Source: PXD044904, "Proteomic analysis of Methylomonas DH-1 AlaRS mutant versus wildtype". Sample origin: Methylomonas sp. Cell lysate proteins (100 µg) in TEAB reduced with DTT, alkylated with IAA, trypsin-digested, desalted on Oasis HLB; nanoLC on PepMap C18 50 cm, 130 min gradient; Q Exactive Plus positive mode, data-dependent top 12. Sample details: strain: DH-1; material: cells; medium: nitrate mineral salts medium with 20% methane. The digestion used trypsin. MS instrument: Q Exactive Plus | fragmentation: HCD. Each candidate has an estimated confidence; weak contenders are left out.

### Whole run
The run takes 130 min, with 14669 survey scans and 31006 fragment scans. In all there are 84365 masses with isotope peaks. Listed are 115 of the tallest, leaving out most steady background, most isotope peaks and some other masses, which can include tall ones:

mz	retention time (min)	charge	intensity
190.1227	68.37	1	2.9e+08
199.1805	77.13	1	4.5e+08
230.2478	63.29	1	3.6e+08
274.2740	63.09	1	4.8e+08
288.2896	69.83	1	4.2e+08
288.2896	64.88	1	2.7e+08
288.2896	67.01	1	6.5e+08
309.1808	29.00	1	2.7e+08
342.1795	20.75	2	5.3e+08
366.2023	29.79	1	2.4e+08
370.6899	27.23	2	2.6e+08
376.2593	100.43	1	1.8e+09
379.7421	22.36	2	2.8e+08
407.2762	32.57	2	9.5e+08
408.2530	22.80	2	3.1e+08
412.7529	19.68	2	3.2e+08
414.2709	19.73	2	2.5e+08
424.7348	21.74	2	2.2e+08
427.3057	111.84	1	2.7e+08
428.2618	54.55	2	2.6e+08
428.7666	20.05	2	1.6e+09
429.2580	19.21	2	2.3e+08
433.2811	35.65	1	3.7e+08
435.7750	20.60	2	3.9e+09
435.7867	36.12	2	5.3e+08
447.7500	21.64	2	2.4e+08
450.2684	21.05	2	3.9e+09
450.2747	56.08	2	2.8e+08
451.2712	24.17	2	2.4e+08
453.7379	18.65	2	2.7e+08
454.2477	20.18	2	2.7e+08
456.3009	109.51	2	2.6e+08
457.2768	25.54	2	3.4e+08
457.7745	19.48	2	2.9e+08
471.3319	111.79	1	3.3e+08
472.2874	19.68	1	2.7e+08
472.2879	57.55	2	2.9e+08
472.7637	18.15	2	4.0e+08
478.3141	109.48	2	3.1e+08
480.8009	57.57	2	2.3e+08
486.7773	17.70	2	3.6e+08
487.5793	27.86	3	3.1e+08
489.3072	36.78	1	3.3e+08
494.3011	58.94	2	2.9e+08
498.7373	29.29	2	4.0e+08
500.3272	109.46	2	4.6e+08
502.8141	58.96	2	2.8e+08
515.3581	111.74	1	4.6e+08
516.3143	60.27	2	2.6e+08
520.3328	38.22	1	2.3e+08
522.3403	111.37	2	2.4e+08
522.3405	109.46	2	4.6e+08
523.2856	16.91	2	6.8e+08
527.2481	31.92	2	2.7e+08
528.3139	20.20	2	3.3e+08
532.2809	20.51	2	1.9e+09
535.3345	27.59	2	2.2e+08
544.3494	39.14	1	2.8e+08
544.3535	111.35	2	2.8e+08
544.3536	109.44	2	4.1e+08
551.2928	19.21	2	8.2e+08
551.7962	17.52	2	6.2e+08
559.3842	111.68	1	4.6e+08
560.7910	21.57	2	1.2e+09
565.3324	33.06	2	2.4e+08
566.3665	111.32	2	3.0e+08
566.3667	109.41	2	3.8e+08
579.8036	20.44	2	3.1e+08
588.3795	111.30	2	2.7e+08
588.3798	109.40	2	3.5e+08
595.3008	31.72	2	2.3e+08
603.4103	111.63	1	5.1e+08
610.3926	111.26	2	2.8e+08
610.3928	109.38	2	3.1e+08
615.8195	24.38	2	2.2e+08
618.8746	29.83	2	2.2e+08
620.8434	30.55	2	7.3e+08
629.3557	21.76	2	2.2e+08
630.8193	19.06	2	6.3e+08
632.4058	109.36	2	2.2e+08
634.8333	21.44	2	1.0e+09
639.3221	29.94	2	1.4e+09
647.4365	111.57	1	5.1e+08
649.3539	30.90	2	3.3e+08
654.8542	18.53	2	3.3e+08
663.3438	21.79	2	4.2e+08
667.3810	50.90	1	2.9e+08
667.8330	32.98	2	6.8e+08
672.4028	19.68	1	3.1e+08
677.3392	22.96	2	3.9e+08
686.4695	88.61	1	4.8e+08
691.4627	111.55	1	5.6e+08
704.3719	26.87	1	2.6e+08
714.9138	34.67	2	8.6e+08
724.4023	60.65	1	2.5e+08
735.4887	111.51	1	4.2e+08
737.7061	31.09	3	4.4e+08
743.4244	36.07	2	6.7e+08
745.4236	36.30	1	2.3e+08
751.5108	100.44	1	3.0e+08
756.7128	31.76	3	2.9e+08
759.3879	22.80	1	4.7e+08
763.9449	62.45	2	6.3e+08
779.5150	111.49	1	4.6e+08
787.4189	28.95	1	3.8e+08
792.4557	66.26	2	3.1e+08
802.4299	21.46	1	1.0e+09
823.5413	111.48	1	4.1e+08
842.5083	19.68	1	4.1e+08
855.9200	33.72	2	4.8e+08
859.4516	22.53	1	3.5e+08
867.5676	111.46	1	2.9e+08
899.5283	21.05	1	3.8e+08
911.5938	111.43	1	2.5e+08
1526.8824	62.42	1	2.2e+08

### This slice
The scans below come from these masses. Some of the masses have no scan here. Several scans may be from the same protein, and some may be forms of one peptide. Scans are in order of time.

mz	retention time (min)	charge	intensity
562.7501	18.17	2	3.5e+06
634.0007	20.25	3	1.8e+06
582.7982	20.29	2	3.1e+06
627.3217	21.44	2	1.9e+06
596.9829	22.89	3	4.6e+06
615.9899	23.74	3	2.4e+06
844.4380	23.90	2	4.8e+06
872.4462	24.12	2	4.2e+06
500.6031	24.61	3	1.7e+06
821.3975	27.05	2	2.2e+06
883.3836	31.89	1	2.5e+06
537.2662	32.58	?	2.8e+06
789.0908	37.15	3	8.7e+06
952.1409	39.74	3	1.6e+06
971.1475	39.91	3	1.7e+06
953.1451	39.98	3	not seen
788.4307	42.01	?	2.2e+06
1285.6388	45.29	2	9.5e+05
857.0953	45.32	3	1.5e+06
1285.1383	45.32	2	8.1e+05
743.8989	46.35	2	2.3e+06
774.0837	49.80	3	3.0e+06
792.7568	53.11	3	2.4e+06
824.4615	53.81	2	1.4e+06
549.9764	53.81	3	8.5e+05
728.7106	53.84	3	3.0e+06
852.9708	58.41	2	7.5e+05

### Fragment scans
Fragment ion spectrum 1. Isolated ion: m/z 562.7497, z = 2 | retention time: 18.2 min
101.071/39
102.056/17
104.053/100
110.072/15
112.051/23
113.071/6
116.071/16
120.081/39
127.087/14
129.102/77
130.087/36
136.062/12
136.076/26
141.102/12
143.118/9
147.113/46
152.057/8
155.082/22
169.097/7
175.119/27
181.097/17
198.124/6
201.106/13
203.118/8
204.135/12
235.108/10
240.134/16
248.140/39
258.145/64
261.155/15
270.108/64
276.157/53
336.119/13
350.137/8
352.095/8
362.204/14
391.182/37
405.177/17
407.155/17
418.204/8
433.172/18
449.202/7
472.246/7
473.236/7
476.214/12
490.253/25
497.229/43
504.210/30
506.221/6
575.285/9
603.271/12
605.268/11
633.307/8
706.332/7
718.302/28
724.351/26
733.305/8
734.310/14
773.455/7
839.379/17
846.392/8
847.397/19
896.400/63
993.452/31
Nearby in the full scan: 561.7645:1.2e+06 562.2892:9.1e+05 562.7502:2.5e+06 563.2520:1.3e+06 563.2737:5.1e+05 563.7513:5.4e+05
Identified fragments: 147.11 = y1 +K, 276.16 = y2 +E, 391.18 = y3 +D, 490.25 = y4 +V, 724.35 = y6 +YA, 839.38 = y7 +D, 896.40 = y8 +G, 993.45 = y9 +P, 497.23 = y9^2, 129.10 = y1-H2O, 130.09 = y1-NH3, 258.15 = y2-H2O, 201.11 = a2, 127.09 = internal PG-CO, 155.08 = internal PG, 235.11 = internal YA, 270.11 = internal PGD, 336.12 = internal GDY, 350.14 = internal DYA, 407.16 = internal GDYA, 433.17 = internal PGDY, 449.20 = internal DYAV, 504.21 = internal PGDYA, 102.06 = Imm-E, 104.05 = Imm-M, 136.08 = Imm-Y
Leading candidate: MPGDYAVDEK
Confidence: 0.99
Protein: Protein translocase subunit SecA (secA, A0A177NKW1, Methylomonas koyamae)

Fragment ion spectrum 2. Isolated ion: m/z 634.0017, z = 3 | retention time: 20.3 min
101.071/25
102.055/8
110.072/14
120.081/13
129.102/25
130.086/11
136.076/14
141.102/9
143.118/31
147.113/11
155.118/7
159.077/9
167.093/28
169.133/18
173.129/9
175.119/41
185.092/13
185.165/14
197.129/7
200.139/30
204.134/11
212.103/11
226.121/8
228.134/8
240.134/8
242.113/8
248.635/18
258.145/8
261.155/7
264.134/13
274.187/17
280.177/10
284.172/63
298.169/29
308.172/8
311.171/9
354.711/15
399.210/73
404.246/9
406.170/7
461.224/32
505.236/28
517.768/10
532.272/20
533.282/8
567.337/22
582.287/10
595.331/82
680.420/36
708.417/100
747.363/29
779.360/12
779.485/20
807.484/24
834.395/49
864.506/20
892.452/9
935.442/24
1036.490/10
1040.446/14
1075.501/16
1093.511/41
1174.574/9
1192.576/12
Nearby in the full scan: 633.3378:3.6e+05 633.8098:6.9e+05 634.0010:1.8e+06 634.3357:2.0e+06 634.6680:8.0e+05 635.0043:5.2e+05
Identified fragments: 175.12 = y1 +R, 505.24 = y4 +NSE, 747.36 = y6 +IE, 834.40 = y7 +S, 935.44 = y8 +T, 1036.49 = y9 +T, 1093.51 = y10 +G, 1192.58 = y11 +V, 399.21 = b3 +[+57.0215]-RGQ, 248.64 = b4^2 +P, 595.33 = b5 +V, 298.17 = b5^2, 708.42 = b6 +L, 354.71 = b6^2, 807.48 = b7 +V, 404.25 = b7^2, 864.51 = b8 +G, 1075.50 = y10-H2O, 1174.57 = y11-H2O, 567.34 = a5, 680.42 = a6, 779.49 = a7, 159.08 = internal GT, 169.13 = internal PV-CO, 197.13 = internal PV, 240.13 = internal VGT-H2O, 258.15 = internal VGT, 101.07 = Imm-Q, 102.06 = Imm-E
Leading candidate: [+57.0215]-RGQPVLVGTTSIENSER
Confidence: 0.75
Other possibilities: other (confidence 0.25)
Protein: Protein translocase subunit SecA (secA, A0A177NKW1, Methylomonas koyamae), if the peptide is right

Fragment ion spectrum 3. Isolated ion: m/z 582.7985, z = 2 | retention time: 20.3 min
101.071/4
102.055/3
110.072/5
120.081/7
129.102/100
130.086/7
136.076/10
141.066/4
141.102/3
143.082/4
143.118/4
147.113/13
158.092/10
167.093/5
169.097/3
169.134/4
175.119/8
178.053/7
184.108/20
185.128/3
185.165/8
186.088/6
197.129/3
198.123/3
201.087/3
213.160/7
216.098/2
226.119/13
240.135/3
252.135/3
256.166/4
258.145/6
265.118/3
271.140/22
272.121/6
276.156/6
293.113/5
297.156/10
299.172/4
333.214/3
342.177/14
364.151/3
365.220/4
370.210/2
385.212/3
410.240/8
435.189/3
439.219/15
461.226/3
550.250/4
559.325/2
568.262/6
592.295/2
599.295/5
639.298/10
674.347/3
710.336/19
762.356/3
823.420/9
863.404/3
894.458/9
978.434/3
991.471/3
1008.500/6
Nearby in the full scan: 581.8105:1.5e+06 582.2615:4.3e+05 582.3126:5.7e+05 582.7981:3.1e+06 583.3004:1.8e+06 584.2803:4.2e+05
Identified fragments: 147.11 = y1 +K, 276.16 = y2 +E, 439.22 = y3 +Y, 568.26 = y4 +E, 639.30 = y5 +A, 710.34 = y6 +A, 823.42 = y7 +L, 894.46 = y8 +A, 1008.50 = y9 +N, 271.14 = b2 +[+57.0215]-VN, 342.18 = b3 +A, 130.09 = y1-NH3, 258.15 = y2-H2O, 550.25 = y4-H2O, 991.47 = y9-NH3, 129.10 = a1, 143.08 = internal AA, 158.09 = internal NA-CO, 185.13 = internal AL, 186.09 = internal NA, 201.09 = internal AE, 256.17 = internal ALA, 265.12 = internal EY-CO, 293.11 = internal EY, 299.17 = internal NAL, 364.15 = internal AEY, 370.21 = internal NALA, 435.19 = internal AAEY, 102.06 = Imm-E, 136.08 = Imm-Y
Leading candidate: [+57.0215]-VNALAAEYEK
Confidence: 0.90
Protein: Protein translocase subunit SecA (secA, A0A177NKW1, Methylomonas koyamae)

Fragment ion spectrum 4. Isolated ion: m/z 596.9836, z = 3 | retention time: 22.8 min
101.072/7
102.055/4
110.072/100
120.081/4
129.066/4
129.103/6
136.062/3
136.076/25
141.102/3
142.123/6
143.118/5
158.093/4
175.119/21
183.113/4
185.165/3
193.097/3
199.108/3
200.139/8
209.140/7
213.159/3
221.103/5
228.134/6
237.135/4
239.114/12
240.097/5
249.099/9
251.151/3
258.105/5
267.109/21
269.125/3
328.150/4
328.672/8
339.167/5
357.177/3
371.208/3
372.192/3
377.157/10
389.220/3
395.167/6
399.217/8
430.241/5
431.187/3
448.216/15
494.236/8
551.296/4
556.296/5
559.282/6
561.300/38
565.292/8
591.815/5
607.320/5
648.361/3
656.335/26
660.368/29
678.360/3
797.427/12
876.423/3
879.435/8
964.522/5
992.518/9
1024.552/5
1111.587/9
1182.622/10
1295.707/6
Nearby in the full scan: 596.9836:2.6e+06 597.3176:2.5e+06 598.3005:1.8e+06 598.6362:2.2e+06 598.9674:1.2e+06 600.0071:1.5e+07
Identified fragments: 175.12 = y1 +R, 448.22 = y4 +GSE, 561.30 = y5 +I, 660.37 = y6 +V, 797.43 = y7 +H, 399.22 = y7^2, 1024.55 = y10 +GGL, 1111.59 = y11 +S, 556.30 = y11^2, 1182.62 = y12 +A, 591.82 = y12^2, 1295.71 = y13 +L, 648.36 = y13^2, 551.30 = y16^3 +EQV, 267.11 = b2 +HE, 395.17 = b3 +Q, 494.24 = b4 +V, 607.32 = b5 +L, 678.36 = b6 +A, 879.44 = b9 +SGG, 992.52 = b10 +L, 565.29 = b11^2 +H, 158.09 = y1-NH3, 431.19 = y4-NH3, 249.10 = b2-H2O, 377.16 = b3-H2O, 239.11 = a2, 964.52 = a10, 185.17 = internal VL-CO, 200.14 = internal QV-CO, 209.14 = internal HV-CO, 213.16 = internal VL, 228.13 = internal QV, 237.14 = internal HV, 251.15 = internal LH, 339.17 = internal EQV-H2O, 357.18 = internal EQV, 101.07 = Imm-Q, 102.06 = Imm-E, 110.07 = Imm-H
Leading candidate: HEQVLASGGLHVIGSER
Confidence: 0.99
Protein: Protein translocase subunit SecA (secA, A0A177NKW1, Methylomonas koyamae)

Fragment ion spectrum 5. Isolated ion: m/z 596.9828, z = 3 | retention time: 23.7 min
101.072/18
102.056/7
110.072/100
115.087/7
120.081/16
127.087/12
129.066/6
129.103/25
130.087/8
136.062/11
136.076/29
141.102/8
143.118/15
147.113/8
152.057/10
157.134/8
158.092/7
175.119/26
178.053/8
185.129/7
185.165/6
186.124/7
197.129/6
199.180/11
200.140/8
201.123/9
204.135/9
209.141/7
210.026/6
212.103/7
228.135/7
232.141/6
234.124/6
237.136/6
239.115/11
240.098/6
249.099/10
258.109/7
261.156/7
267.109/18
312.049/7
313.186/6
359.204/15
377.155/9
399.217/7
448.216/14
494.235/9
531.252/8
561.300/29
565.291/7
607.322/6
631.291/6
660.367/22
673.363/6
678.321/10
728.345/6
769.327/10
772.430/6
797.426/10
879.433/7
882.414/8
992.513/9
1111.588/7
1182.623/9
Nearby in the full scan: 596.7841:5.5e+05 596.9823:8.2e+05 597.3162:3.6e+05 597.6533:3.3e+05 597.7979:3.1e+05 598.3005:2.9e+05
The same precursor as scan 4. Shared peaks include scan 4's y1, y4, y5, y6, y7, y7^2, y11 and y12.
Identified fragments: 175.12 = y1 +R, 448.22 = y4 +GSE, 561.30 = y5 +I, 660.37 = y6 +V, 797.43 = y7 +H, 399.22 = y7^2, 1111.59 = y11, 1182.62 = y12 +A, 267.11 = b2 +HE, 494.24 = b4 +QV, 607.32 = b5 +L, 879.43 = b9, 992.51 = b10 +L, 565.29 = b11^2 +H, 158.09 = y1-NH3, 249.10 = b2-H2O, 377.16 = b3-H2O, 239.12 = a2, 157.13 = internal LA-CO, 185.13 = internal LA, 200.14 = internal QV-CO, 209.14 = internal HV-CO, 228.14 = internal QV, 237.14 = internal HV, 240.10 = internal EQ-H2O, 258.11 = internal EQ, 101.07 = Imm-Q, 102.06 = Imm-E, 110.07 = Imm-H
Leading candidate: HEQVLASGGLHVIGSER
Confidence: 0.99
Protein: Protein translocase subunit SecA (secA, A0A177NKW1, Methylomonas koyamae)

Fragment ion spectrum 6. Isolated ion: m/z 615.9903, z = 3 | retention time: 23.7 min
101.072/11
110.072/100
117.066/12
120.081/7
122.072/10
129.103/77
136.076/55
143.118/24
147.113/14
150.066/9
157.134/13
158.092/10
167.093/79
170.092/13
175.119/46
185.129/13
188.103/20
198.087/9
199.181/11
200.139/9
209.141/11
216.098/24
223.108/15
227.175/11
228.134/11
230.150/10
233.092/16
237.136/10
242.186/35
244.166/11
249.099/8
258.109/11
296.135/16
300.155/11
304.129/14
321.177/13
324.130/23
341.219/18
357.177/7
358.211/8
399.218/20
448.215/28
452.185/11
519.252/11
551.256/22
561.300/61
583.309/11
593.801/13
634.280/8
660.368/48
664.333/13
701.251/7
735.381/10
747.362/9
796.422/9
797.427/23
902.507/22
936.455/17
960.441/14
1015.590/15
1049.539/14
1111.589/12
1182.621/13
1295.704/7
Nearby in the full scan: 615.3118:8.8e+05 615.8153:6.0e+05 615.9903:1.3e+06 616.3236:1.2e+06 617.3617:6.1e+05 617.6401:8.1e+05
Identified fragments: 175.12 = y1 +R, 448.22 = y4 +GSE, 561.30 = y5 +I, 660.37 = y6 +V, 797.43 = y7 +H, 399.22 = y7^2, 1111.59 = y11, 1182.62 = y12 +A, 1295.70 = y13 +L, 324.13 = b2 +H[+57.0215]E, 452.19 = b3 +Q, 551.26 = b4 +V, 735.38 = b6 +LA, 936.46 = b9 +SGG, 1049.54 = b10 +L, 593.80 = b11^2 +H, 158.09 = y1-NH3, 216.10 = y4-NH3^2, 167.09 = a1, 296.14 = a2, 157.13 = internal LA-CO, 185.13 = internal LA, 200.14 = internal QV-CO, 209.14 = internal HV-CO, 228.13 = internal QV, 237.14 = internal HV, 258.11 = internal EQ, 341.22 = internal QVL, 357.18 = internal EQV, 101.07 = Imm-Q, 110.07 = Imm-H
Leading candidate: H[+57.0215]EQVLASGGLHVIGSER
Confidence: 0.30
Other possibilities: [+57.0215]-HEQVLASGGLHVIGSER (confidence 0.30); HE[+57.0215]QVLASGGLHVIGSER (confidence 0.10); other (confidence 0.30)
Same sequence; the site is what is uncertain.
Protein: Protein translocase subunit SecA (secA, A0A177NKW1, Methylomonas koyamae), if the peptide is right

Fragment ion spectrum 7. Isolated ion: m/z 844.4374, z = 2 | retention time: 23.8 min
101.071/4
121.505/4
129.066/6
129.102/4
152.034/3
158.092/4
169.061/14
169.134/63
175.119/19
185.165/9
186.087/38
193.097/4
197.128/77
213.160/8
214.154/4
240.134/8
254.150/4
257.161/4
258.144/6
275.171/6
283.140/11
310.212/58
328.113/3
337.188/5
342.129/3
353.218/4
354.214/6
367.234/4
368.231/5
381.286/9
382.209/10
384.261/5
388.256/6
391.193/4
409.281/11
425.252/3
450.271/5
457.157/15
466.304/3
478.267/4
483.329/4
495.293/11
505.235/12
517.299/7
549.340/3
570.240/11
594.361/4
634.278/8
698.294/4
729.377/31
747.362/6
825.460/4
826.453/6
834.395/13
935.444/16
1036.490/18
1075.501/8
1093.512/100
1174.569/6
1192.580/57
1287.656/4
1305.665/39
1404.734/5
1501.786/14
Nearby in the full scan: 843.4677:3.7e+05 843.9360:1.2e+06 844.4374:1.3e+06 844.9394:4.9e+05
Identified fragments: 175.12 = y1 +R, 391.19 = y3 +SE, 505.24 = y4 +N, 634.28 = y5 +E, 747.36 = y6 +I, 834.40 = y7 +S, 935.44 = y8 +T, 1036.49 = y9 +T, 1093.51 = y10 +G, 1192.58 = y11 +V, 1305.67 = y12 +L, 1404.73 = y13 +V, 1501.79 = y14 +P, 186.09 = b2 +GQ, 283.14 = b3 +P, 382.21 = b4 +V, 495.29 = b5 +L, 594.36 = b6 +V, 1075.50 = y10-H2O, 1174.57 = y11-H2O, 1287.66 = y12-H2O, 169.06 = b2-NH3, 478.27 = b5-NH3, 158.09 = a2, 354.21 = a4, 169.13 = internal PV-CO, 185.17 = internal VL-CO, 197.13 = internal PV, 213.16 = internal VL, 240.13 = internal VGT-H2O, 258.14 = internal VGT, 310.21 = internal PVL, 409.28 = internal PVLV, 466.30 = internal PVLVG, 101.07 = Imm-Q
Leading candidate: GQPVLVGTTSIENSER selected as M+1
Confidence: 0.99
Protein: Protein translocase subunit SecA (secA, A0A177NKW1, Methylomonas koyamae)

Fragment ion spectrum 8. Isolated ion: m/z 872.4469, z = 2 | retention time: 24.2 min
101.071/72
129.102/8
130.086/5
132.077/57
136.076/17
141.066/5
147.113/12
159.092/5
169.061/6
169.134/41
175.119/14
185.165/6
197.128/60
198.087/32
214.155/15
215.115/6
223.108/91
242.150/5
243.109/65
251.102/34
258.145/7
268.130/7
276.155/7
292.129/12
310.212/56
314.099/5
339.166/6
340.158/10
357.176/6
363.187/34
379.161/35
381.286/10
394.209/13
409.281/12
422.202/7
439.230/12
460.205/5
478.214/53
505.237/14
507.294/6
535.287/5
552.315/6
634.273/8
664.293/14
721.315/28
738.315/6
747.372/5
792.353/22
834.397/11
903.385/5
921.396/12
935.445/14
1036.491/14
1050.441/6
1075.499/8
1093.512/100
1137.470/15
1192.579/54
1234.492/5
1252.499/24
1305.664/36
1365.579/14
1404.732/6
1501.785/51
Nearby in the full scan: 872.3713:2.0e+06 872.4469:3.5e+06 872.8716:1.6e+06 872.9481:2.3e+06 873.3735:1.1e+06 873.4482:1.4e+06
Identified fragments: 175.12 = y1 +R, 505.24 = y4 +NSE, 634.27 = y5 +E, 834.40 = y7 +SI, 935.45 = y8 +T, 1036.49 = y9 +T, 1093.51 = y10 +G, 1192.58 = y11 +V, 1305.66 = y12 +L, 1404.73 = y13 +V, 1501.79 = y14 +P, 243.11 = b2 +[+57.0215]-GQ, 340.16 = b3 +P, 439.23 = b4 +V, 552.32 = b5 +L, 1075.50 = y10-H2O, 422.20 = b4-NH3, 535.29 = b5-NH3, 215.12 = a2, 258.15 = internal VGT, 310.21 = internal PVL, 339.17 = internal IEN-H2O, 357.18 = internal IEN, 409.28 = internal PVLV, 101.07 = Imm-Q
Leading candidate: [+57.0215]-GQPVLVGTTSIENSER
Confidence: 0.65
Other possibilities: other (confidence 0.35)
Protein: Protein translocase subunit SecA (secA, A0A177NKW1, Methylomonas koyamae), if the peptide is right

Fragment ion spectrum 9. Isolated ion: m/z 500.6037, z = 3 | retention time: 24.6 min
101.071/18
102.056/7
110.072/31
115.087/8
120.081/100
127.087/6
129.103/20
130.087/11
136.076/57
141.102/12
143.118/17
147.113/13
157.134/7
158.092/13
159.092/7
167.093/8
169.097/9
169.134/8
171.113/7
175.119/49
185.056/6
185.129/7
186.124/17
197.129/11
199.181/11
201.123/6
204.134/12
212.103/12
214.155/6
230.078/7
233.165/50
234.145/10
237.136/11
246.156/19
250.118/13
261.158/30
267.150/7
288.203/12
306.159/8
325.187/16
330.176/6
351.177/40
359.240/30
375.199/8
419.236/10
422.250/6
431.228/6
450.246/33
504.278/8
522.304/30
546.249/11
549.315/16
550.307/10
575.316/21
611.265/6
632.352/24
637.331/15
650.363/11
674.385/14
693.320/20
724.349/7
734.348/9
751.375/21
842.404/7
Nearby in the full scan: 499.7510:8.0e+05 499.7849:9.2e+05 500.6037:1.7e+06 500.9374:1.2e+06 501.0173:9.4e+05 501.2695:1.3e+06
Identified fragments: 175.12 = y1 +R, 246.16 = y2 +A, 359.24 = y3 +L, 522.30 = y4 +Y, 637.33 = y5 +D, 751.38 = y6 +N, 575.32 = y10^2, 351.18 = b3 +[+57.0215]-GVH, 450.25 = b4 +V, 549.32 = b5 +V, 650.36 = b6 +T, 158.09 = y1-NH3, 734.35 = y6-NH3, 632.35 = b6-H2O, 186.12 = a2, 422.25 = a4, 157.13 = internal LA-CO, 185.13 = internal LA, 201.12 = internal VT, 230.08 = internal ND, 237.14 = internal VH, 110.07 = Imm-H, 136.08 = Imm-Y
Leading candidate: [+57.0215]-GVHVVTVNDYLAR
Confidence: 0.70
Other possibilities: GVH[+57.0215]VVTVNDYLAR (confidence 0.05); other (confidence 0.25)
Same sequence; the site is what is uncertain.
Protein: Protein translocase subunit SecA (secA, A0A177NKW1, Methylomonas koyamae), if the peptide is right

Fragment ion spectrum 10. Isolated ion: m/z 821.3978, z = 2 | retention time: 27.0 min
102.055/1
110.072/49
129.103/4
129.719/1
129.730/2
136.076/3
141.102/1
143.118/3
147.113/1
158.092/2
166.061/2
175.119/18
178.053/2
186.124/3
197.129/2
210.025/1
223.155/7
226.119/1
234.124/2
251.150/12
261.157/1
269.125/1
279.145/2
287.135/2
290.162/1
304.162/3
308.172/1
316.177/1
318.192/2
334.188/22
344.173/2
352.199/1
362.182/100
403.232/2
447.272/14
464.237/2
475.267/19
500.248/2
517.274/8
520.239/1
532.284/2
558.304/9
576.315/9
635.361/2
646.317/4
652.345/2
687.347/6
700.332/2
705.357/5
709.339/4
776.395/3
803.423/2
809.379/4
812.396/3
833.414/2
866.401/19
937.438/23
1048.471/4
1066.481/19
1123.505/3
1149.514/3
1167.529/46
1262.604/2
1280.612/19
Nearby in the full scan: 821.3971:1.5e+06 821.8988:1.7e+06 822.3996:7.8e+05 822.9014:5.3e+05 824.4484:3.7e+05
Identified fragments: 175.12 = y1 +R, 304.16 = y2 +E, 403.23 = y3 +V, 517.27 = y4 +N, 646.32 = y5 +E, 809.38 = y6 +Y, 866.40 = y7 +G, 937.44 = y8 +A, 1066.48 = y9 +E, 1167.53 = y10 +T, 1280.61 = y11 +L, 709.34 = y12^2 +H, 362.18 = b3 +[-17.0265]-QIH, 475.27 = b4 +L, 576.32 = b5 +T, 705.36 = b6 +E, 776.40 = b7 +A, 833.41 = b8 +G, 158.09 = y1-NH3, 287.14 = y2-NH3, 500.25 = y4-NH3, 1048.47 = y9-H2O, 1149.51 = y10-H2O, 1262.60 = y11-H2O, 700.33 = y12-H2O^2, 344.17 = b3-H2O, 558.30 = b5-H2O, 687.35 = b6-H2O, 197.13 = a2, 334.19 = a3, 447.27 = a4, 812.40 = prec-H2O^2, 223.16 = internal IH-CO, 251.15 = internal IH, 352.20 = internal HLT, 102.06 = Imm-E, 110.07 = Imm-H, 136.08 = Imm-Y
Leading candidate: [-17.0265]-QIHLTEAGYENVER
Confidence: 0.99
Protein: Protein translocase subunit SecA (secA, A0A177NKW1, Methylomonas koyamae)

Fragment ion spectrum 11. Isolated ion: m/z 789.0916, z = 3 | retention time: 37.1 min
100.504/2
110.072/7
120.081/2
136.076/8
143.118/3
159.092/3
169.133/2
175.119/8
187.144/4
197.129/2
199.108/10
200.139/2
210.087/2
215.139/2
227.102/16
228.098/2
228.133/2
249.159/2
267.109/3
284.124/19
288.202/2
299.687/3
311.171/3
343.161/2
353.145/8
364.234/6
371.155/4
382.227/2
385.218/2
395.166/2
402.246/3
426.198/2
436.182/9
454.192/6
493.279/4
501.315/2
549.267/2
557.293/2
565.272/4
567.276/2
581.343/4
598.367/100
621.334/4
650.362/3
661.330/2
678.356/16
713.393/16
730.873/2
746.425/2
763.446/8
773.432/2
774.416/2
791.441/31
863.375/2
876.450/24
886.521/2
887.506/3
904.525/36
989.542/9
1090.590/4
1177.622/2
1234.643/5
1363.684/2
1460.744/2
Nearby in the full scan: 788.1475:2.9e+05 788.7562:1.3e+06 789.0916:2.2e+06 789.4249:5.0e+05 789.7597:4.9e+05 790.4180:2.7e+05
Identified fragments: 175.12 = y1 +R, 288.20 = y2 +I, 402.25 = y3 +N, 501.32 = y4 +V, 598.37 = y5 +P, 299.69 = y5^2, 713.39 = y6 +D, 876.45 = y7 +Y, 989.54 = y8 +L, 1090.59 = y9 +T, 1177.62 = y10 +S, 1234.64 = y11 +G, 1363.68 = y12 +E, 1460.74 = y13 +P, 730.87 = y13^2, 364.23 = b3 +LLH, 493.28 = b4 +E, 621.33 = b5 +Q, 311.17 = b5^2, 678.36 = b6 +G, 791.44 = b7 +L, 904.53 = b8 +I, 385.22 = y3-NH3, 581.34 = y5-NH3, 661.33 = b6-NH3, 773.43 = b7-H2O, 774.42 = b7-NH3, 886.52 = b8-H2O, 887.51 = b8-NH3, 650.36 = a6, 763.45 = a7, 169.13 = internal PV-CO, 187.14 = internal TL-CO, 197.13 = internal PV, 199.11 = internal PE-CO, 200.14 = internal NI-CO, 215.14 = internal TL, 227.10 = internal PE, 228.13 = internal NI, 267.11 = internal HE, 284.12 = internal PEG, 371.16 = internal PEGS, 395.17 = internal HEQ, 426.20 = internal DPVN, 110.07 = Imm-H, 136.08 = Imm-Y
Leading candidate: LLHEQGLIPEGSTLYDPVNIR selected as M+1
Confidence: 0.99
Protein: Protein translocase subunit SecA (secA, A0A177NKW1, Methylomonas koyamae)

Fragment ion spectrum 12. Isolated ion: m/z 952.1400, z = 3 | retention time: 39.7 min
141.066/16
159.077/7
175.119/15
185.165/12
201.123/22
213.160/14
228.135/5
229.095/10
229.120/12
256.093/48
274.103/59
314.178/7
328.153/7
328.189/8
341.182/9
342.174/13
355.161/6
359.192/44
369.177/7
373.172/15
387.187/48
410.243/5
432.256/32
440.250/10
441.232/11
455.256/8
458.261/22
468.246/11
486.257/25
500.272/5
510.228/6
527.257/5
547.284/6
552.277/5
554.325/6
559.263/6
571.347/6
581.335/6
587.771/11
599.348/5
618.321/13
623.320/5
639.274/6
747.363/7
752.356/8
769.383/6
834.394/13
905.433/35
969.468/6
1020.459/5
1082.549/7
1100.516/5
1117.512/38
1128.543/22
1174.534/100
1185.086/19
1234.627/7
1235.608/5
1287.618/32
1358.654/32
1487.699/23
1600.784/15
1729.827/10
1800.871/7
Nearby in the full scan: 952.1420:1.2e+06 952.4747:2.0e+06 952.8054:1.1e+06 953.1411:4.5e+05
Identified fragments: 175.12 = y1 +R, 432.26 = y3 +KE, 547.28 = y4 +D, 618.32 = y5 +A, 747.36 = y6 +E, 834.39 = y7 +S, 905.43 = y8 +A, 1020.46 = y9 +D, 1117.51 = y10 +P, 559.26 = y10^2, 1174.53 = y11 +G, 587.77 = y11^2, 1287.62 = y12 +L, 1358.65 = y13 +A, 1487.70 = y14 +E, 1600.78 = y15 +L, 1729.83 = y16 +E, 1800.87 = y17 +A, 1128.54 = y22^2, 1185.09 = y23^2 +L, 1234.63 = y24^2 +V, 159.08 = b2 +GT, 274.10 = b3 +D, 387.19 = b4 +I, 486.26 = b5 +V, 141.07 = b2-H2O, 256.09 = b3-H2O, 369.18 = b4-H2O, 468.25 = b5-H2O, 581.34 = b6-H2O, 359.19 = a4, 458.26 = a5, 185.17 = internal IV-CO, 201.12 = internal DI-CO, 213.16 = internal IV, 228.14 = internal NL, 229.10 = internal GGN, 229.12 = internal DI, 328.19 = internal DIV, 342.17 = internal NLN, 355.16 = internal DKE-H2O, 373.17 = internal DKE
Leading candidate: GTDIVLGGNLNAELEALGPDASEADKER
Confidence: 0.99
Protein: Protein translocase subunit SecA (secA, A0A177NKW1, Methylomonas koyamae)

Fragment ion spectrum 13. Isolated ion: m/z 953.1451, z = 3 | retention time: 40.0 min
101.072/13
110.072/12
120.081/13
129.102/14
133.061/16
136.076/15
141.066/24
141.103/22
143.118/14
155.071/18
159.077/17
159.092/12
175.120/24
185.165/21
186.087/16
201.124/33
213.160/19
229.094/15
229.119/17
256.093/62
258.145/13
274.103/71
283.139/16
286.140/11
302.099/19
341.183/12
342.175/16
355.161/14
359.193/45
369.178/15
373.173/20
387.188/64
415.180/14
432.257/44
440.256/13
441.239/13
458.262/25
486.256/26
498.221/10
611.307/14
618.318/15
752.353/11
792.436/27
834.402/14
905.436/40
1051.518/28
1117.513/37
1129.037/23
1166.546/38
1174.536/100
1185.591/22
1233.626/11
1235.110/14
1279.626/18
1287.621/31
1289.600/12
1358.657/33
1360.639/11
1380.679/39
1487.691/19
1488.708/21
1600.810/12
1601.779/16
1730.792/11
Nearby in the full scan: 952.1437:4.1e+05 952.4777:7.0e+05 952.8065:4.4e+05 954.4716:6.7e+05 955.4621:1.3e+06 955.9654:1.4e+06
Identified fragments: 175.12 = y1 +R, 432.26 = y3 +KE, 618.32 = y5 +AD, 834.40 = y7 +SE, 905.44 = y8 +A, 1117.51 = y10 +PD, 1174.54 = y11 +G, 1287.62 = y12 +L, 1358.66 = y13 +A, 1487.69 = y14 +E, 1129.04 = y22^2, 1235.11 = y24^2 +VL, 159.08 = b2 +GT, 274.10 = b3 +D, 387.19 = b4 +I, 486.26 = b5 +V, 141.07 = b2-H2O, 256.09 = b3-H2O, 369.18 = b4-H2O, 359.19 = a4, 458.26 = a5, 185.17 = internal IV-CO, 201.12 = internal DI-CO, 213.16 = internal IV, 229.09 = internal GGN, 229.12 = internal DI, 258.15 = internal KE, 355.16 = internal DKE-H2O, 373.17 = internal DKE
Leading candidate: GTDIVLGGNLN[+0.9840]AELEALGPDASEADKER selected as M+2
Confidence: 0.40
Other possibilities: GTDIVLGGN[+0.9840]LNAELEALGPDASEADKER selected as M+2 (confidence 0.40); GTDIVLGGNLNAELEALGPDASEADKER selected as M+3 (confidence 0.05)
The extra dalton could be deamidation or an isotope peak.
Protein: Protein translocase subunit SecA (secA, A0A177NKW1, Methylomonas koyamae)

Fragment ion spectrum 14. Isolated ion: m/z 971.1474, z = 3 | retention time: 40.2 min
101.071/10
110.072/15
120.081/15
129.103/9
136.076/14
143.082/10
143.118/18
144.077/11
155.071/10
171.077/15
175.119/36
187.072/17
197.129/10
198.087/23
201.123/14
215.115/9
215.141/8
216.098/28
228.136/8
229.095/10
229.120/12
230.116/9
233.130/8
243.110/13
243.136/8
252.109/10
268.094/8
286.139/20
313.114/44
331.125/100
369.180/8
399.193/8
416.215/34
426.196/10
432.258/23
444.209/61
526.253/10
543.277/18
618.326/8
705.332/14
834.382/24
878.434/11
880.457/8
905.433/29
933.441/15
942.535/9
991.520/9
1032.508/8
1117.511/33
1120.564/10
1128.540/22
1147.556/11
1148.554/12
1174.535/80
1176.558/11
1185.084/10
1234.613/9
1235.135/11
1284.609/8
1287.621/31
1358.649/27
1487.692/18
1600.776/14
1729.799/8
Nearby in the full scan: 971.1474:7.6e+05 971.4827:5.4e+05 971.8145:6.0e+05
Against scan 12, this peptide measures about 57.02 Da heavier. The peaks in common include that scan's y11, y12, y13, y14, y15, y22^2, y23^2 and y24^2. Shifted by that mass: that scan's b2 to 216.10, b3 to 331.13, b4 to 444.21, b5 to 543.28.
Identified fragments: 175.12 = y1 +R, 432.26 = y3 +KE, 618.33 = y5 +AD, 905.43 = y8 +ASE, 1117.51 = y10 +PD, 1174.54 = y11 +G, 1287.62 = y12 +L, 1358.65 = y13 +A, 1487.69 = y14 +E, 1600.78 = y15 +L, 1128.54 = y22^2, 1185.08 = y23^2 +L, 1234.61 = y24^2 +V, 216.10 = b2 +[+57.0215]-GT, 331.13 = b3 +D, 444.21 = b4 +I, 543.28 = b5 +V, 198.09 = b2-H2O, 313.11 = b3-H2O, 426.20 = b4-H2O, 416.22 = a4, 187.07 = internal DA, 201.12 = internal DI-CO, 215.14 = internal EL-CO, 228.14 = internal NL, 229.10 = internal GGN, 229.12 = internal DI, 243.14 = internal EL
Leading candidate: [+57.0215]-GTDIVLGGNLNAELEALGPDASEADKER
Confidence: 0.70
Other possibilities: other (confidence 0.30)
Protein: Protein translocase subunit SecA (secA, A0A177NKW1, Methylomonas koyamae), if the peptide is right

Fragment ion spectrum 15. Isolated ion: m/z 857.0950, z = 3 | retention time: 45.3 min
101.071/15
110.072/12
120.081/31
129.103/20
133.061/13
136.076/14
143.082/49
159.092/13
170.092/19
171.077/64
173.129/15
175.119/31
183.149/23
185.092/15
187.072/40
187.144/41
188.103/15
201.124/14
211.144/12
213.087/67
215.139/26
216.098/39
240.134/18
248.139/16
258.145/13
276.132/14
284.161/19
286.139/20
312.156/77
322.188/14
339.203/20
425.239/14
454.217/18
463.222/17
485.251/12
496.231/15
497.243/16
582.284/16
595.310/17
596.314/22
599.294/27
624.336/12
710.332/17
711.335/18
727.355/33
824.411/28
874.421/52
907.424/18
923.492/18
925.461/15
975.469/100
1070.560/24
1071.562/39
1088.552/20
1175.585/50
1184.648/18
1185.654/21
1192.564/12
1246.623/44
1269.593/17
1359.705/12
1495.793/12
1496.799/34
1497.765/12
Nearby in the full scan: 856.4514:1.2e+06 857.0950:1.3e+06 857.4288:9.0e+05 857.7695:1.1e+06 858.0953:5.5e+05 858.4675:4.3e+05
Identified fragments: 175.12 = y1 +R, 322.19 = y2 +F, 485.25 = y3 +Y, 599.29 = y4 +N, 727.36 = y5 +Q, 874.42 = y6 +F, 975.47 = y7 +T, 1088.55 = y8 +I, 1175.59 = y9 +S, 1246.62 = y10 +A, 1359.71 = y11 +L, 187.07 = b2 +EG, 286.14 = b3 +V, 624.34 = b6 +PIQ, 710.33 = y5-NH3, 1192.56 = b11-H2O, 258.15 = a3, 339.20 = internal PIQ, 101.07 = Imm-Q, 120.08 = Imm-F, 136.08 = Imm-Y
Leading candidate: EGVPIQNENQTLASITFQNYFR
Confidence: 0.99
Protein: Protein translocase subunit SecA (secA, A0A177NKW1, Methylomonas koyamae)

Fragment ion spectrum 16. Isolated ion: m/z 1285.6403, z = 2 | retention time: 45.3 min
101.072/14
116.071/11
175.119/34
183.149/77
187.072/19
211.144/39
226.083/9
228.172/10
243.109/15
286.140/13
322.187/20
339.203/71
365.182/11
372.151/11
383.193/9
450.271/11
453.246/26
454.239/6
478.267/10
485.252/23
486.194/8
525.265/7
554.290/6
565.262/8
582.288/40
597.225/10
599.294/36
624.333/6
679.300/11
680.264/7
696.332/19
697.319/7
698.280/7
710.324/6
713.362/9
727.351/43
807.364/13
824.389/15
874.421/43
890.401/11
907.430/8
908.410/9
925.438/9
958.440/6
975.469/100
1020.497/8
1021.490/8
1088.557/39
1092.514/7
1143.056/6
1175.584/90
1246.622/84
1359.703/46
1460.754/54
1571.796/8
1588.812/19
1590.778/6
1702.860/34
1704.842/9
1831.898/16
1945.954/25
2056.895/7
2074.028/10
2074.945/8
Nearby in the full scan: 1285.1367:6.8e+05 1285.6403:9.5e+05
Identified fragments: 175.12 = y1 +R, 322.19 = y2 +F, 485.25 = y3 +Y, 599.29 = y4 +N, 727.35 = y5 +Q, 874.42 = y6 +F, 975.47 = y7 +T, 1088.56 = y8 +I, 1175.58 = y9 +S, 1246.62 = y10 +A, 1359.70 = y11 +L, 1460.75 = y12 +T, 1588.81 = y13 +Q, 1702.86 = y14 +N, 1831.90 = y15 +E, 1945.95 = y16 +N, 187.07 = b2 +EG, 286.14 = b3 +V, 383.19 = b4 +P, 624.33 = b6 +IQ, 710.32 = y5-NH3, 958.44 = y7-NH3, 1571.80 = y13-NH3, 365.18 = b4-H2O, 478.27 = b5-H2O, 183.15 = internal PI-CO, 211.14 = internal PI, 243.11 = internal QN, 339.20 = internal PIQ, 372.15 = internal QNE, 453.25 = internal PIQN, 486.19 = internal QNEN, 582.29 = internal PIQNE, 696.33 = internal PIQNEN, 101.07 = Imm-Q
Leading candidate: EGVPIQNENQTLASITFQNYFR selected as M+1
Confidence: 0.99
Protein: Protein translocase subunit SecA (secA, A0A177NKW1, Methylomonas koyamae)

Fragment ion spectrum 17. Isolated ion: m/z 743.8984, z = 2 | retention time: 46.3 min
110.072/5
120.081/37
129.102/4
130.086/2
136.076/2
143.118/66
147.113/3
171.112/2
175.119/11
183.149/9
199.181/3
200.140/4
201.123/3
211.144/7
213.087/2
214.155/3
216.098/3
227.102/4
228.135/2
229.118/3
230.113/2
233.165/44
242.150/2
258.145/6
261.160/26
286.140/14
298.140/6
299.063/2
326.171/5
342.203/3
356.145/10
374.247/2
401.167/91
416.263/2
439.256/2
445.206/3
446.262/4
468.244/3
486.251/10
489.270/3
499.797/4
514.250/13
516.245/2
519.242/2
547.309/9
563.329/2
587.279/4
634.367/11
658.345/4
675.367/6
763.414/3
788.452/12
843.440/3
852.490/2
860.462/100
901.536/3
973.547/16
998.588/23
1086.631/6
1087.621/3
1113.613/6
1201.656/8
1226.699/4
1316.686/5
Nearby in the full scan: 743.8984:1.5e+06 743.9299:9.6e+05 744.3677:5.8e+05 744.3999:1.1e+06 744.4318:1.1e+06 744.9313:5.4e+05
Identified fragments: 175.12 = y1 +R, 416.26 = y4 +AAV, 563.33 = y5 +F, 634.37 = y6 +A, 763.41 = y7 +E, 860.46 = y8 +P, 973.55 = y9 +L, 1086.63 = y10 +L, 1201.66 = y11 +D, 1316.69 = y12 +D, 171.11 = b1 +[+57.0215]-L, 286.14 = b2 +D, 401.17 = b3 +D, 514.25 = b4 +L, 843.44 = y8-NH3, 143.12 = a1, 258.15 = a2, 183.15 = internal LP-CO, 201.12 = internal DL-CO, 211.14 = internal LP, 227.10 = internal PE, 229.12 = internal DL, 242.15 = internal AAV, 298.14 = internal PEA, 342.20 = internal DLL, 439.26 = internal DLLP, 445.21 = internal PEAF, 516.25 = internal PEAFA, 587.28 = internal PEAFAA, 120.08 = Imm-F
Leading candidate: [+57.0215]-LDDLLPEAFAAVR
Confidence: 0.90
Protein: Protein translocase subunit SecA (secA, A0A177NKW1, Methylomonas koyamae)

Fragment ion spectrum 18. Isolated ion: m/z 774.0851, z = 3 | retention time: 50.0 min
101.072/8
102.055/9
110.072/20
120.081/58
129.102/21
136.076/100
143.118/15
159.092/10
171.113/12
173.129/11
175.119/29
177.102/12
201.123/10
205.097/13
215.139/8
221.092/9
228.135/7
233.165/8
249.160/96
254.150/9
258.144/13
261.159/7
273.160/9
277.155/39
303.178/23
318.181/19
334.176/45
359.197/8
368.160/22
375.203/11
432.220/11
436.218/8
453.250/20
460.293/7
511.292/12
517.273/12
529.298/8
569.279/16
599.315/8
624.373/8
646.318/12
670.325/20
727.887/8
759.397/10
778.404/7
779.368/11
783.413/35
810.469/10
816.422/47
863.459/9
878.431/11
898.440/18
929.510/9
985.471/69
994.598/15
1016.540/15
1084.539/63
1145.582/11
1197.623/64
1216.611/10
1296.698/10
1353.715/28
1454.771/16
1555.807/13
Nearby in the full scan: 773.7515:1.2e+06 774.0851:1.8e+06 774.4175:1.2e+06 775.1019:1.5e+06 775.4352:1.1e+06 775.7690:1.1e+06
Identified fragments: 175.12 = y1 +R, 303.18 = y2 +Q, 432.22 = y3 +E, 569.28 = y4 +H, 670.33 = y5 +T, 783.41 = y6 +L, 898.44 = y7 +D, 985.47 = y8 +S, 1084.54 = y9 +V, 1197.62 = y10 +I, 599.32 = y10^2, 1296.70 = y11 +V, 1353.72 = y12 +G, 1454.77 = y13 +T, 727.89 = y13^2, 1555.81 = y14 +T, 778.40 = y14^2, 863.46 = y16^2 +GL, 277.16 = b2 +LY, 334.18 = b3 +G, 249.16 = a2, 143.12 = internal LG-CO, 171.11 = internal LG, 177.10 = internal GF-CO, 205.10 = internal GF, 215.14 = internal LT, 221.09 = internal YG, 233.17 = internal FL-CO, 258.14 = internal TGV, 261.16 = internal FL, 318.18 = internal GFL, 368.16 = internal YGF, 375.20 = internal GFLG, 101.07 = Imm-Q, 102.06 = Imm-E, 110.07 = Imm-H, 120.08 = Imm-F, 136.08 = Imm-Y
Leading candidate: LYGFLGLTTGVIVSDLTHEQR selected as M+1
Confidence: 0.99
Protein: Protein translocase subunit SecA (secA, A0A177NKW1, Methylomonas koyamae)

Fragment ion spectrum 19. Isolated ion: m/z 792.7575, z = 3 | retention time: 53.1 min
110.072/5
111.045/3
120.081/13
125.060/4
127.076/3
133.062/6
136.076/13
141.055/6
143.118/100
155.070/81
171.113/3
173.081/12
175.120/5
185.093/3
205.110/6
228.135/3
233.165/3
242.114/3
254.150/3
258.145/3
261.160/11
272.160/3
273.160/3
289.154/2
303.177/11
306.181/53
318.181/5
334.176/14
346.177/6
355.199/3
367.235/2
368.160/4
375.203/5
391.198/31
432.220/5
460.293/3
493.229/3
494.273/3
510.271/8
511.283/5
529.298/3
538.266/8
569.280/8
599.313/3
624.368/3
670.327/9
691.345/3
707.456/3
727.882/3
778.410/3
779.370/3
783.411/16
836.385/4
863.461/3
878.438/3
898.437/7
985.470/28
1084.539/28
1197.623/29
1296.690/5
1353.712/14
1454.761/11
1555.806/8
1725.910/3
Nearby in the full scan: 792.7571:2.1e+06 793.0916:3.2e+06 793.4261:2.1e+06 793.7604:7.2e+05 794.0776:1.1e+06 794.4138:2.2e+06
Identified fragments: 175.12 = y1 +R, 303.18 = y2 +Q, 432.22 = y3 +E, 569.28 = y4 +H, 670.33 = y5 +T, 783.41 = y6 +L, 898.44 = y7 +D, 985.47 = y8 +S, 1084.54 = y9 +V, 1197.62 = y10 +I, 599.31 = y10^2, 1296.69 = y11 +V, 1353.71 = y12 +G, 1454.76 = y13 +T, 727.88 = y13^2, 1555.81 = y14 +T, 778.41 = y14^2, 1725.91 = y16 +GL, 863.46 = y16^2, 171.11 = b1 +[+57.0215]-L, 334.18 = b2 +Y, 391.20 = b3 +G, 538.27 = b4 +F, 143.12 = a1, 306.18 = a2, 510.27 = a4, 233.17 = internal FL-CO, 254.15 = internal GLT-H2O, 258.15 = internal TGV, 261.16 = internal FL, 272.16 = internal GLT, 318.18 = internal GFL, 368.16 = internal YGF, 375.20 = internal GFLG, 110.07 = Imm-H, 120.08 = Imm-F, 136.08 = Imm-Y
Leading candidate: [+57.0215]-LYGFLGLTTGVIVSDLTHEQR
Confidence: 0.85
Other possibilities: other (confidence 0.15)
Protein: Protein translocase subunit SecA (secA, A0A177NKW1, Methylomonas koyamae)

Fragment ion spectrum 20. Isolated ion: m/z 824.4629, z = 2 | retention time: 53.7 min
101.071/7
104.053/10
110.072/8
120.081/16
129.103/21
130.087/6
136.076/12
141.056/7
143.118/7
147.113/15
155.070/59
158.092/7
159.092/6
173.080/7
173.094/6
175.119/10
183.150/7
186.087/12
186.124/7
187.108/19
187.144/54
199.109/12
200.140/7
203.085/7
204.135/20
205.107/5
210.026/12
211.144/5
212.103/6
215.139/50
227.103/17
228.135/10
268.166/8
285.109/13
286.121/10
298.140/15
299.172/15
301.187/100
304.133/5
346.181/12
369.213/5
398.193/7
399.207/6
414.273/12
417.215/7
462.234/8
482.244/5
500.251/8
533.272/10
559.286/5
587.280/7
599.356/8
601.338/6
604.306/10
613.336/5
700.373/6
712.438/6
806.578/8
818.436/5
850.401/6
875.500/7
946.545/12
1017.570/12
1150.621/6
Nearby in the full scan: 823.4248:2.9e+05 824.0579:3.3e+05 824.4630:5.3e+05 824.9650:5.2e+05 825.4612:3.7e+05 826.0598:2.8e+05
Identified fragments: 147.11 = y1 +K, 204.14 = y2 +G, 301.19 = y3 +P, 414.27 = y4 +L, 599.36 = y6 +NA, 712.44 = y7 +L, 875.50 = y8 +Y, 946.55 = y9 +A, 1017.57 = y10 +A, 215.14 = b2 +TL, 346.18 = b3 +M, 417.22 = b4 +A, 129.10 = y1-H2O, 130.09 = y1-NH3, 186.12 = y2-H2O, 187.11 = y2-NH3, 399.21 = b4-H2O, 500.25 = b5-H2O, 613.34 = b6-H2O, 187.14 = a2, 158.09 = internal NA-CO, 173.09 = internal AT, 183.15 = internal LP-CO, 186.09 = internal NA, 200.14 = internal LN-CO, 203.09 = internal MA, 211.14 = internal LP, 228.14 = internal LN, 268.17 = internal LPG, 286.12 = internal MAT-H2O, 299.17 = internal LNA, 304.13 = internal MAT, 462.23 = internal AYLN, 104.05 = Imm-M, 136.08 = Imm-Y
Leading candidate: TLMATLAAYLNALPGK
Confidence: 0.99
Protein: Protein translocase subunit SecA (secA, A0A177NKW1, Methylomonas koyamae)

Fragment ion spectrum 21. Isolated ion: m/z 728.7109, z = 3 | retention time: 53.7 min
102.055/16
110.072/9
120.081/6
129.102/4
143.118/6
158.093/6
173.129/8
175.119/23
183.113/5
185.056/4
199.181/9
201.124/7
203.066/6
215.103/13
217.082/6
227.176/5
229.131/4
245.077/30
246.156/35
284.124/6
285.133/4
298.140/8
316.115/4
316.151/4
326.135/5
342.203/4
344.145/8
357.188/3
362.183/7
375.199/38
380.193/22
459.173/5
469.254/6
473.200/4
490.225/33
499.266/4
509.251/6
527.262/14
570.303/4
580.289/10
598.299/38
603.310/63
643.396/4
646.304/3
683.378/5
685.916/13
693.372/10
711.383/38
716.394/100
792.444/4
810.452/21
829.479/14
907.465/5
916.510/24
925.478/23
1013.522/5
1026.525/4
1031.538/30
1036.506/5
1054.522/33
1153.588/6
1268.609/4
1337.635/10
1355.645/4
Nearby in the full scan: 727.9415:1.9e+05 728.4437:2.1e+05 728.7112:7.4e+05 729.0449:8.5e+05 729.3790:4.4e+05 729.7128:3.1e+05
Identified fragments: 175.12 = y1 +R, 246.16 = y2 +A, 375.20 = y3 +E, 490.23 = y4 +D, 603.31 = y5 +I, 716.39 = y6 +L, 829.48 = y7 +I, 916.51 = y8 +S, 1031.54 = y9 +D, 380.19 = b3 +ELH, 527.26 = b4 +F, 598.30 = b5 +A, 711.38 = b6 +I, 810.45 = b7 +V, 925.48 = b8 +D, 1054.52 = b9 +E, 1153.59 = b10 +V, 1268.61 = b11 +D, 1355.65 = b12 +S, 158.09 = y1-NH3, 229.13 = y2-NH3, 357.19 = y3-H2O, 473.20 = y4-NH3, 1013.52 = y9-H2O, 362.18 = b3-H2O, 509.25 = b4-H2O, 580.29 = b5-H2O, 693.37 = b6-H2O, 792.44 = b7-H2O, 907.47 = b8-H2O, 1036.51 = b9-H2O, 1337.64 = b12-H2O, 102.06 = a1, 499.27 = a4, 570.30 = a5, 1026.53 = a9, 173.13 = internal SI-CO, 183.11 = internal SI-H2O, 185.06 = internal DS-H2O, 199.18 = internal IL-CO, 201.12 = internal SI, 203.07 = internal DS, 215.10 = internal VD, 217.08 = internal DE-CO, 227.18 = internal IL, 245.08 = internal DE, 285.13 = internal HF, 298.14 = internal DSI-H2O, 316.12 = internal DEA, 316.15 = internal DSI, 326.14 = internal VDE-H2O, 342.20 = internal LID, 344.15 = internal VDE, 459.17 = internal DEVD, 469.25 = internal LHFA, 110.07 = Imm-H, 120.08 = Imm-F
Leading candidate: ELHFAIVDEVDSILIDEAR
Confidence: 0.99
Protein: Protein translocase subunit SecA (secA, A0A177NKW1, Methylomonas koyamae)

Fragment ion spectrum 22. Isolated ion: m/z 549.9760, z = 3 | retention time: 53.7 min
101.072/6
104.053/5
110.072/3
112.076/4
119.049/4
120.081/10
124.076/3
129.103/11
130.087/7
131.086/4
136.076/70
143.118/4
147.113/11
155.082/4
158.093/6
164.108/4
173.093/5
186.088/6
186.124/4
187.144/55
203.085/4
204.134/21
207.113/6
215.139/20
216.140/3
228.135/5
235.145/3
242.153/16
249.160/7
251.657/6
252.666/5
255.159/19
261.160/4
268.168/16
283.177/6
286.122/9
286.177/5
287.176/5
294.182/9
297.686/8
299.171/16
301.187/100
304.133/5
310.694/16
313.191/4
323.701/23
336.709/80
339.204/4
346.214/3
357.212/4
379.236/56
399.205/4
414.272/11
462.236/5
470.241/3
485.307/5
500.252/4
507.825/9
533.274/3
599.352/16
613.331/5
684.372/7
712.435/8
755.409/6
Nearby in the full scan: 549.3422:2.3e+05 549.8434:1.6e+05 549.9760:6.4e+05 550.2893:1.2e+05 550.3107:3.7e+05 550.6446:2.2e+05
Same neutral mass as scan 20, in a different charge state and at about the same time. Shared peaks include scan 20's b2, y1, y2, y3, y4, y6 and y7.
Identified fragments: 147.11 = y1 +K, 204.13 = y2 +G, 301.19 = y3 +P, 414.27 = y4 +L, 485.31 = y5 +A, 599.35 = y6 +N, 712.44 = y7 +L, 215.14 = b2 +TL, 129.10 = y1-H2O, 130.09 = y1-NH3, 186.12 = y2-H2O, 283.18 = y3-H2O, 399.21 = b4-H2O, 500.25 = b5-H2O, 684.37 = b7-H2O, 755.41 = b8-H2O, 187.14 = a2, 155.08 = internal PG, 158.09 = internal NA-CO, 173.09 = internal AT, 186.09 = internal NA, 203.09 = internal MA, 228.14 = internal LN, 268.17 = internal LPG, 286.12 = internal MAT-H2O, 286.18 = internal ATL, 299.17 = internal LNA, 304.13 = internal MAT, 339.20 = internal ALPG, 357.21 = internal ATLA, 462.24 = internal AYLN, 104.05 = Imm-M, 136.08 = Imm-Y, 216.14 = b2 M+1
Leading candidate: TLMATLAAYLNALPGK
Confidence: 0.98
Protein: Protein translocase subunit SecA (secA, A0A177NKW1, Methylomonas koyamae)

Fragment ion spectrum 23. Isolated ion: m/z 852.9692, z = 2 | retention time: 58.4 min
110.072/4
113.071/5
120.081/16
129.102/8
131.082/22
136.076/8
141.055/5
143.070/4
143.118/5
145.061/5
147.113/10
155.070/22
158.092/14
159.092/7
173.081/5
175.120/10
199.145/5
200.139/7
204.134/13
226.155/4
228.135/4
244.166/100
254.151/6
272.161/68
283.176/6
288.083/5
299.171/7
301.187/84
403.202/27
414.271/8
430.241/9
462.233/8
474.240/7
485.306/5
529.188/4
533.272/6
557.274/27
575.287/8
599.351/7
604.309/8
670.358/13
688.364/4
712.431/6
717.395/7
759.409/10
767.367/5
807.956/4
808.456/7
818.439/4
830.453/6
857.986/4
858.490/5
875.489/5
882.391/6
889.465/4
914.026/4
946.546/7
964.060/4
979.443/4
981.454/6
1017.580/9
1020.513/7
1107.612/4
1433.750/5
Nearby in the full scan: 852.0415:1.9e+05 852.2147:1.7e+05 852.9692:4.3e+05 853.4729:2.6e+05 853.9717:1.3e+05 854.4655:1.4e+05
Against scan 20, this peptide measures about 57.01 Da heavier. Recurring here: scan 20's y2, y3, y4, y6, y7, y8, y9 and y10. Shifted by that mass: scan 20's b3 to 403.20.
Identified fragments: 147.11 = y1 +K, 204.13 = y2 +G, 301.19 = y3 +P, 414.27 = y4 +L, 485.31 = y5 +A, 599.35 = y6 +N, 712.43 = y7 +L, 875.49 = y8 +Y, 946.55 = y9 +A, 1017.58 = y10 +A, 717.40 = y14^2, 272.16 = b2 +[+57.0215]-TL, 403.20 = b3 +M, 474.24 = b4 +A, 575.29 = b5 +T, 688.36 = b6 +L, 759.41 = b7 +A, 830.45 = b8 +A, 129.10 = y1-H2O, 283.18 = y3-H2O, 254.15 = b2-H2O, 557.27 = b5-H2O, 670.36 = b6-H2O, 131.08 = a1, 244.17 = a2, 200.14 = internal LN-CO, 228.14 = internal LN, 299.17 = internal LNA, 462.23 = internal AYLN, 136.08 = Imm-Y
Leading candidate: [+57.0215]-TLMATLAAYLNALPGK
Confidence: 0.75
Other possibilities: other (confidence 0.25)
Protein: Protein translocase subunit SecA (secA, A0A177NKW1, Methylomonas koyamae), if the peptide is right

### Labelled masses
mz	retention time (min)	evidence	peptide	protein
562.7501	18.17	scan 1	MPGDYAVDEK	secA
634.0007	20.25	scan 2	[+57.0215]-RGQPVLVGTTSIENSER (uncertain)	secA, if the peptide is right
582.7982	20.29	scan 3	[+57.0215]-VNALAAEYEK	secA
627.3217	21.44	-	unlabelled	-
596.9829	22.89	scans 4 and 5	HEQVLASGGLHVIGSER	secA
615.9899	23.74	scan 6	H[+57.0215]EQVLASGGLHVIGSER (only a guess)	secA, if the peptide is right
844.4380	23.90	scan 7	GQPVLVGTTSIENSER selected as M+1	secA
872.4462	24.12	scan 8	[+57.0215]-GQPVLVGTTSIENSER (uncertain)	secA, if the peptide is right
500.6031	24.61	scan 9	[+57.0215]-GVHVVTVNDYLAR (uncertain)	secA, if the peptide is right
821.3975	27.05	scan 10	[-17.0265]-QIHLTEAGYENVER	secA
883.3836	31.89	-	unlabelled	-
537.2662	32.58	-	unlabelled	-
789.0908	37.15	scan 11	LLHEQGLIPEGSTLYDPVNIR selected as M+1	secA
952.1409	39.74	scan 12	GTDIVLGGNLNAELEALGPDASEADKER	secA
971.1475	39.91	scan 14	[+57.0215]-GTDIVLGGNLNAELEALGPDASEADKER (uncertain)	secA, if the peptide is right
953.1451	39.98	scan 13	GTDIVLGGNLN[+0.9840]AELEALGPDASEADKER selected as M+2 (uncertain)	secA
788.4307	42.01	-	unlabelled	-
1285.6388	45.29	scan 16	EGVPIQNENQTLASITFQNYFR selected as M+1	secA
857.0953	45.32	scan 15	EGVPIQNENQTLASITFQNYFR	secA
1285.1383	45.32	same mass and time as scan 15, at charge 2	EGVPIQNENQTLASITFQNYFR	secA
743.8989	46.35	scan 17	[+57.0215]-LDDLLPEAFAAVR	secA
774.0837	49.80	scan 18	LYGFLGLTTGVIVSDLTHEQR selected as M+1	secA
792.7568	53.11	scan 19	[+57.0215]-LYGFLGLTTGVIVSDLTHEQR	secA
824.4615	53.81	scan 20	TLMATLAAYLNALPGK	secA
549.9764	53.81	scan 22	TLMATLAAYLNALPGK	secA
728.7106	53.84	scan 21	ELHFAIVDEVDSILIDEAR	secA
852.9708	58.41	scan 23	[+57.0215]-TLMATLAAYLNALPGK (uncertain)	secA, if the peptide is right

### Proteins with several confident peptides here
- Scans 1, 3, 4, 5, 7, 10, 11, 12, 13, 15, 16, 17, 18, 19, 20, 21 and 22: 12 peptides of Protein translocase subunit SecA (secA, A0A177NKW1, Methylomonas koyamae). These scans cover residues 28-37, 60-72, 109-124, 146-166, 202-220, 261-270, 273-307, 363-384, 451-466, 512-539 and 548-564 of its 914 residues. Scans 2, 6, 8, 9, 14 and 23 may belong here too.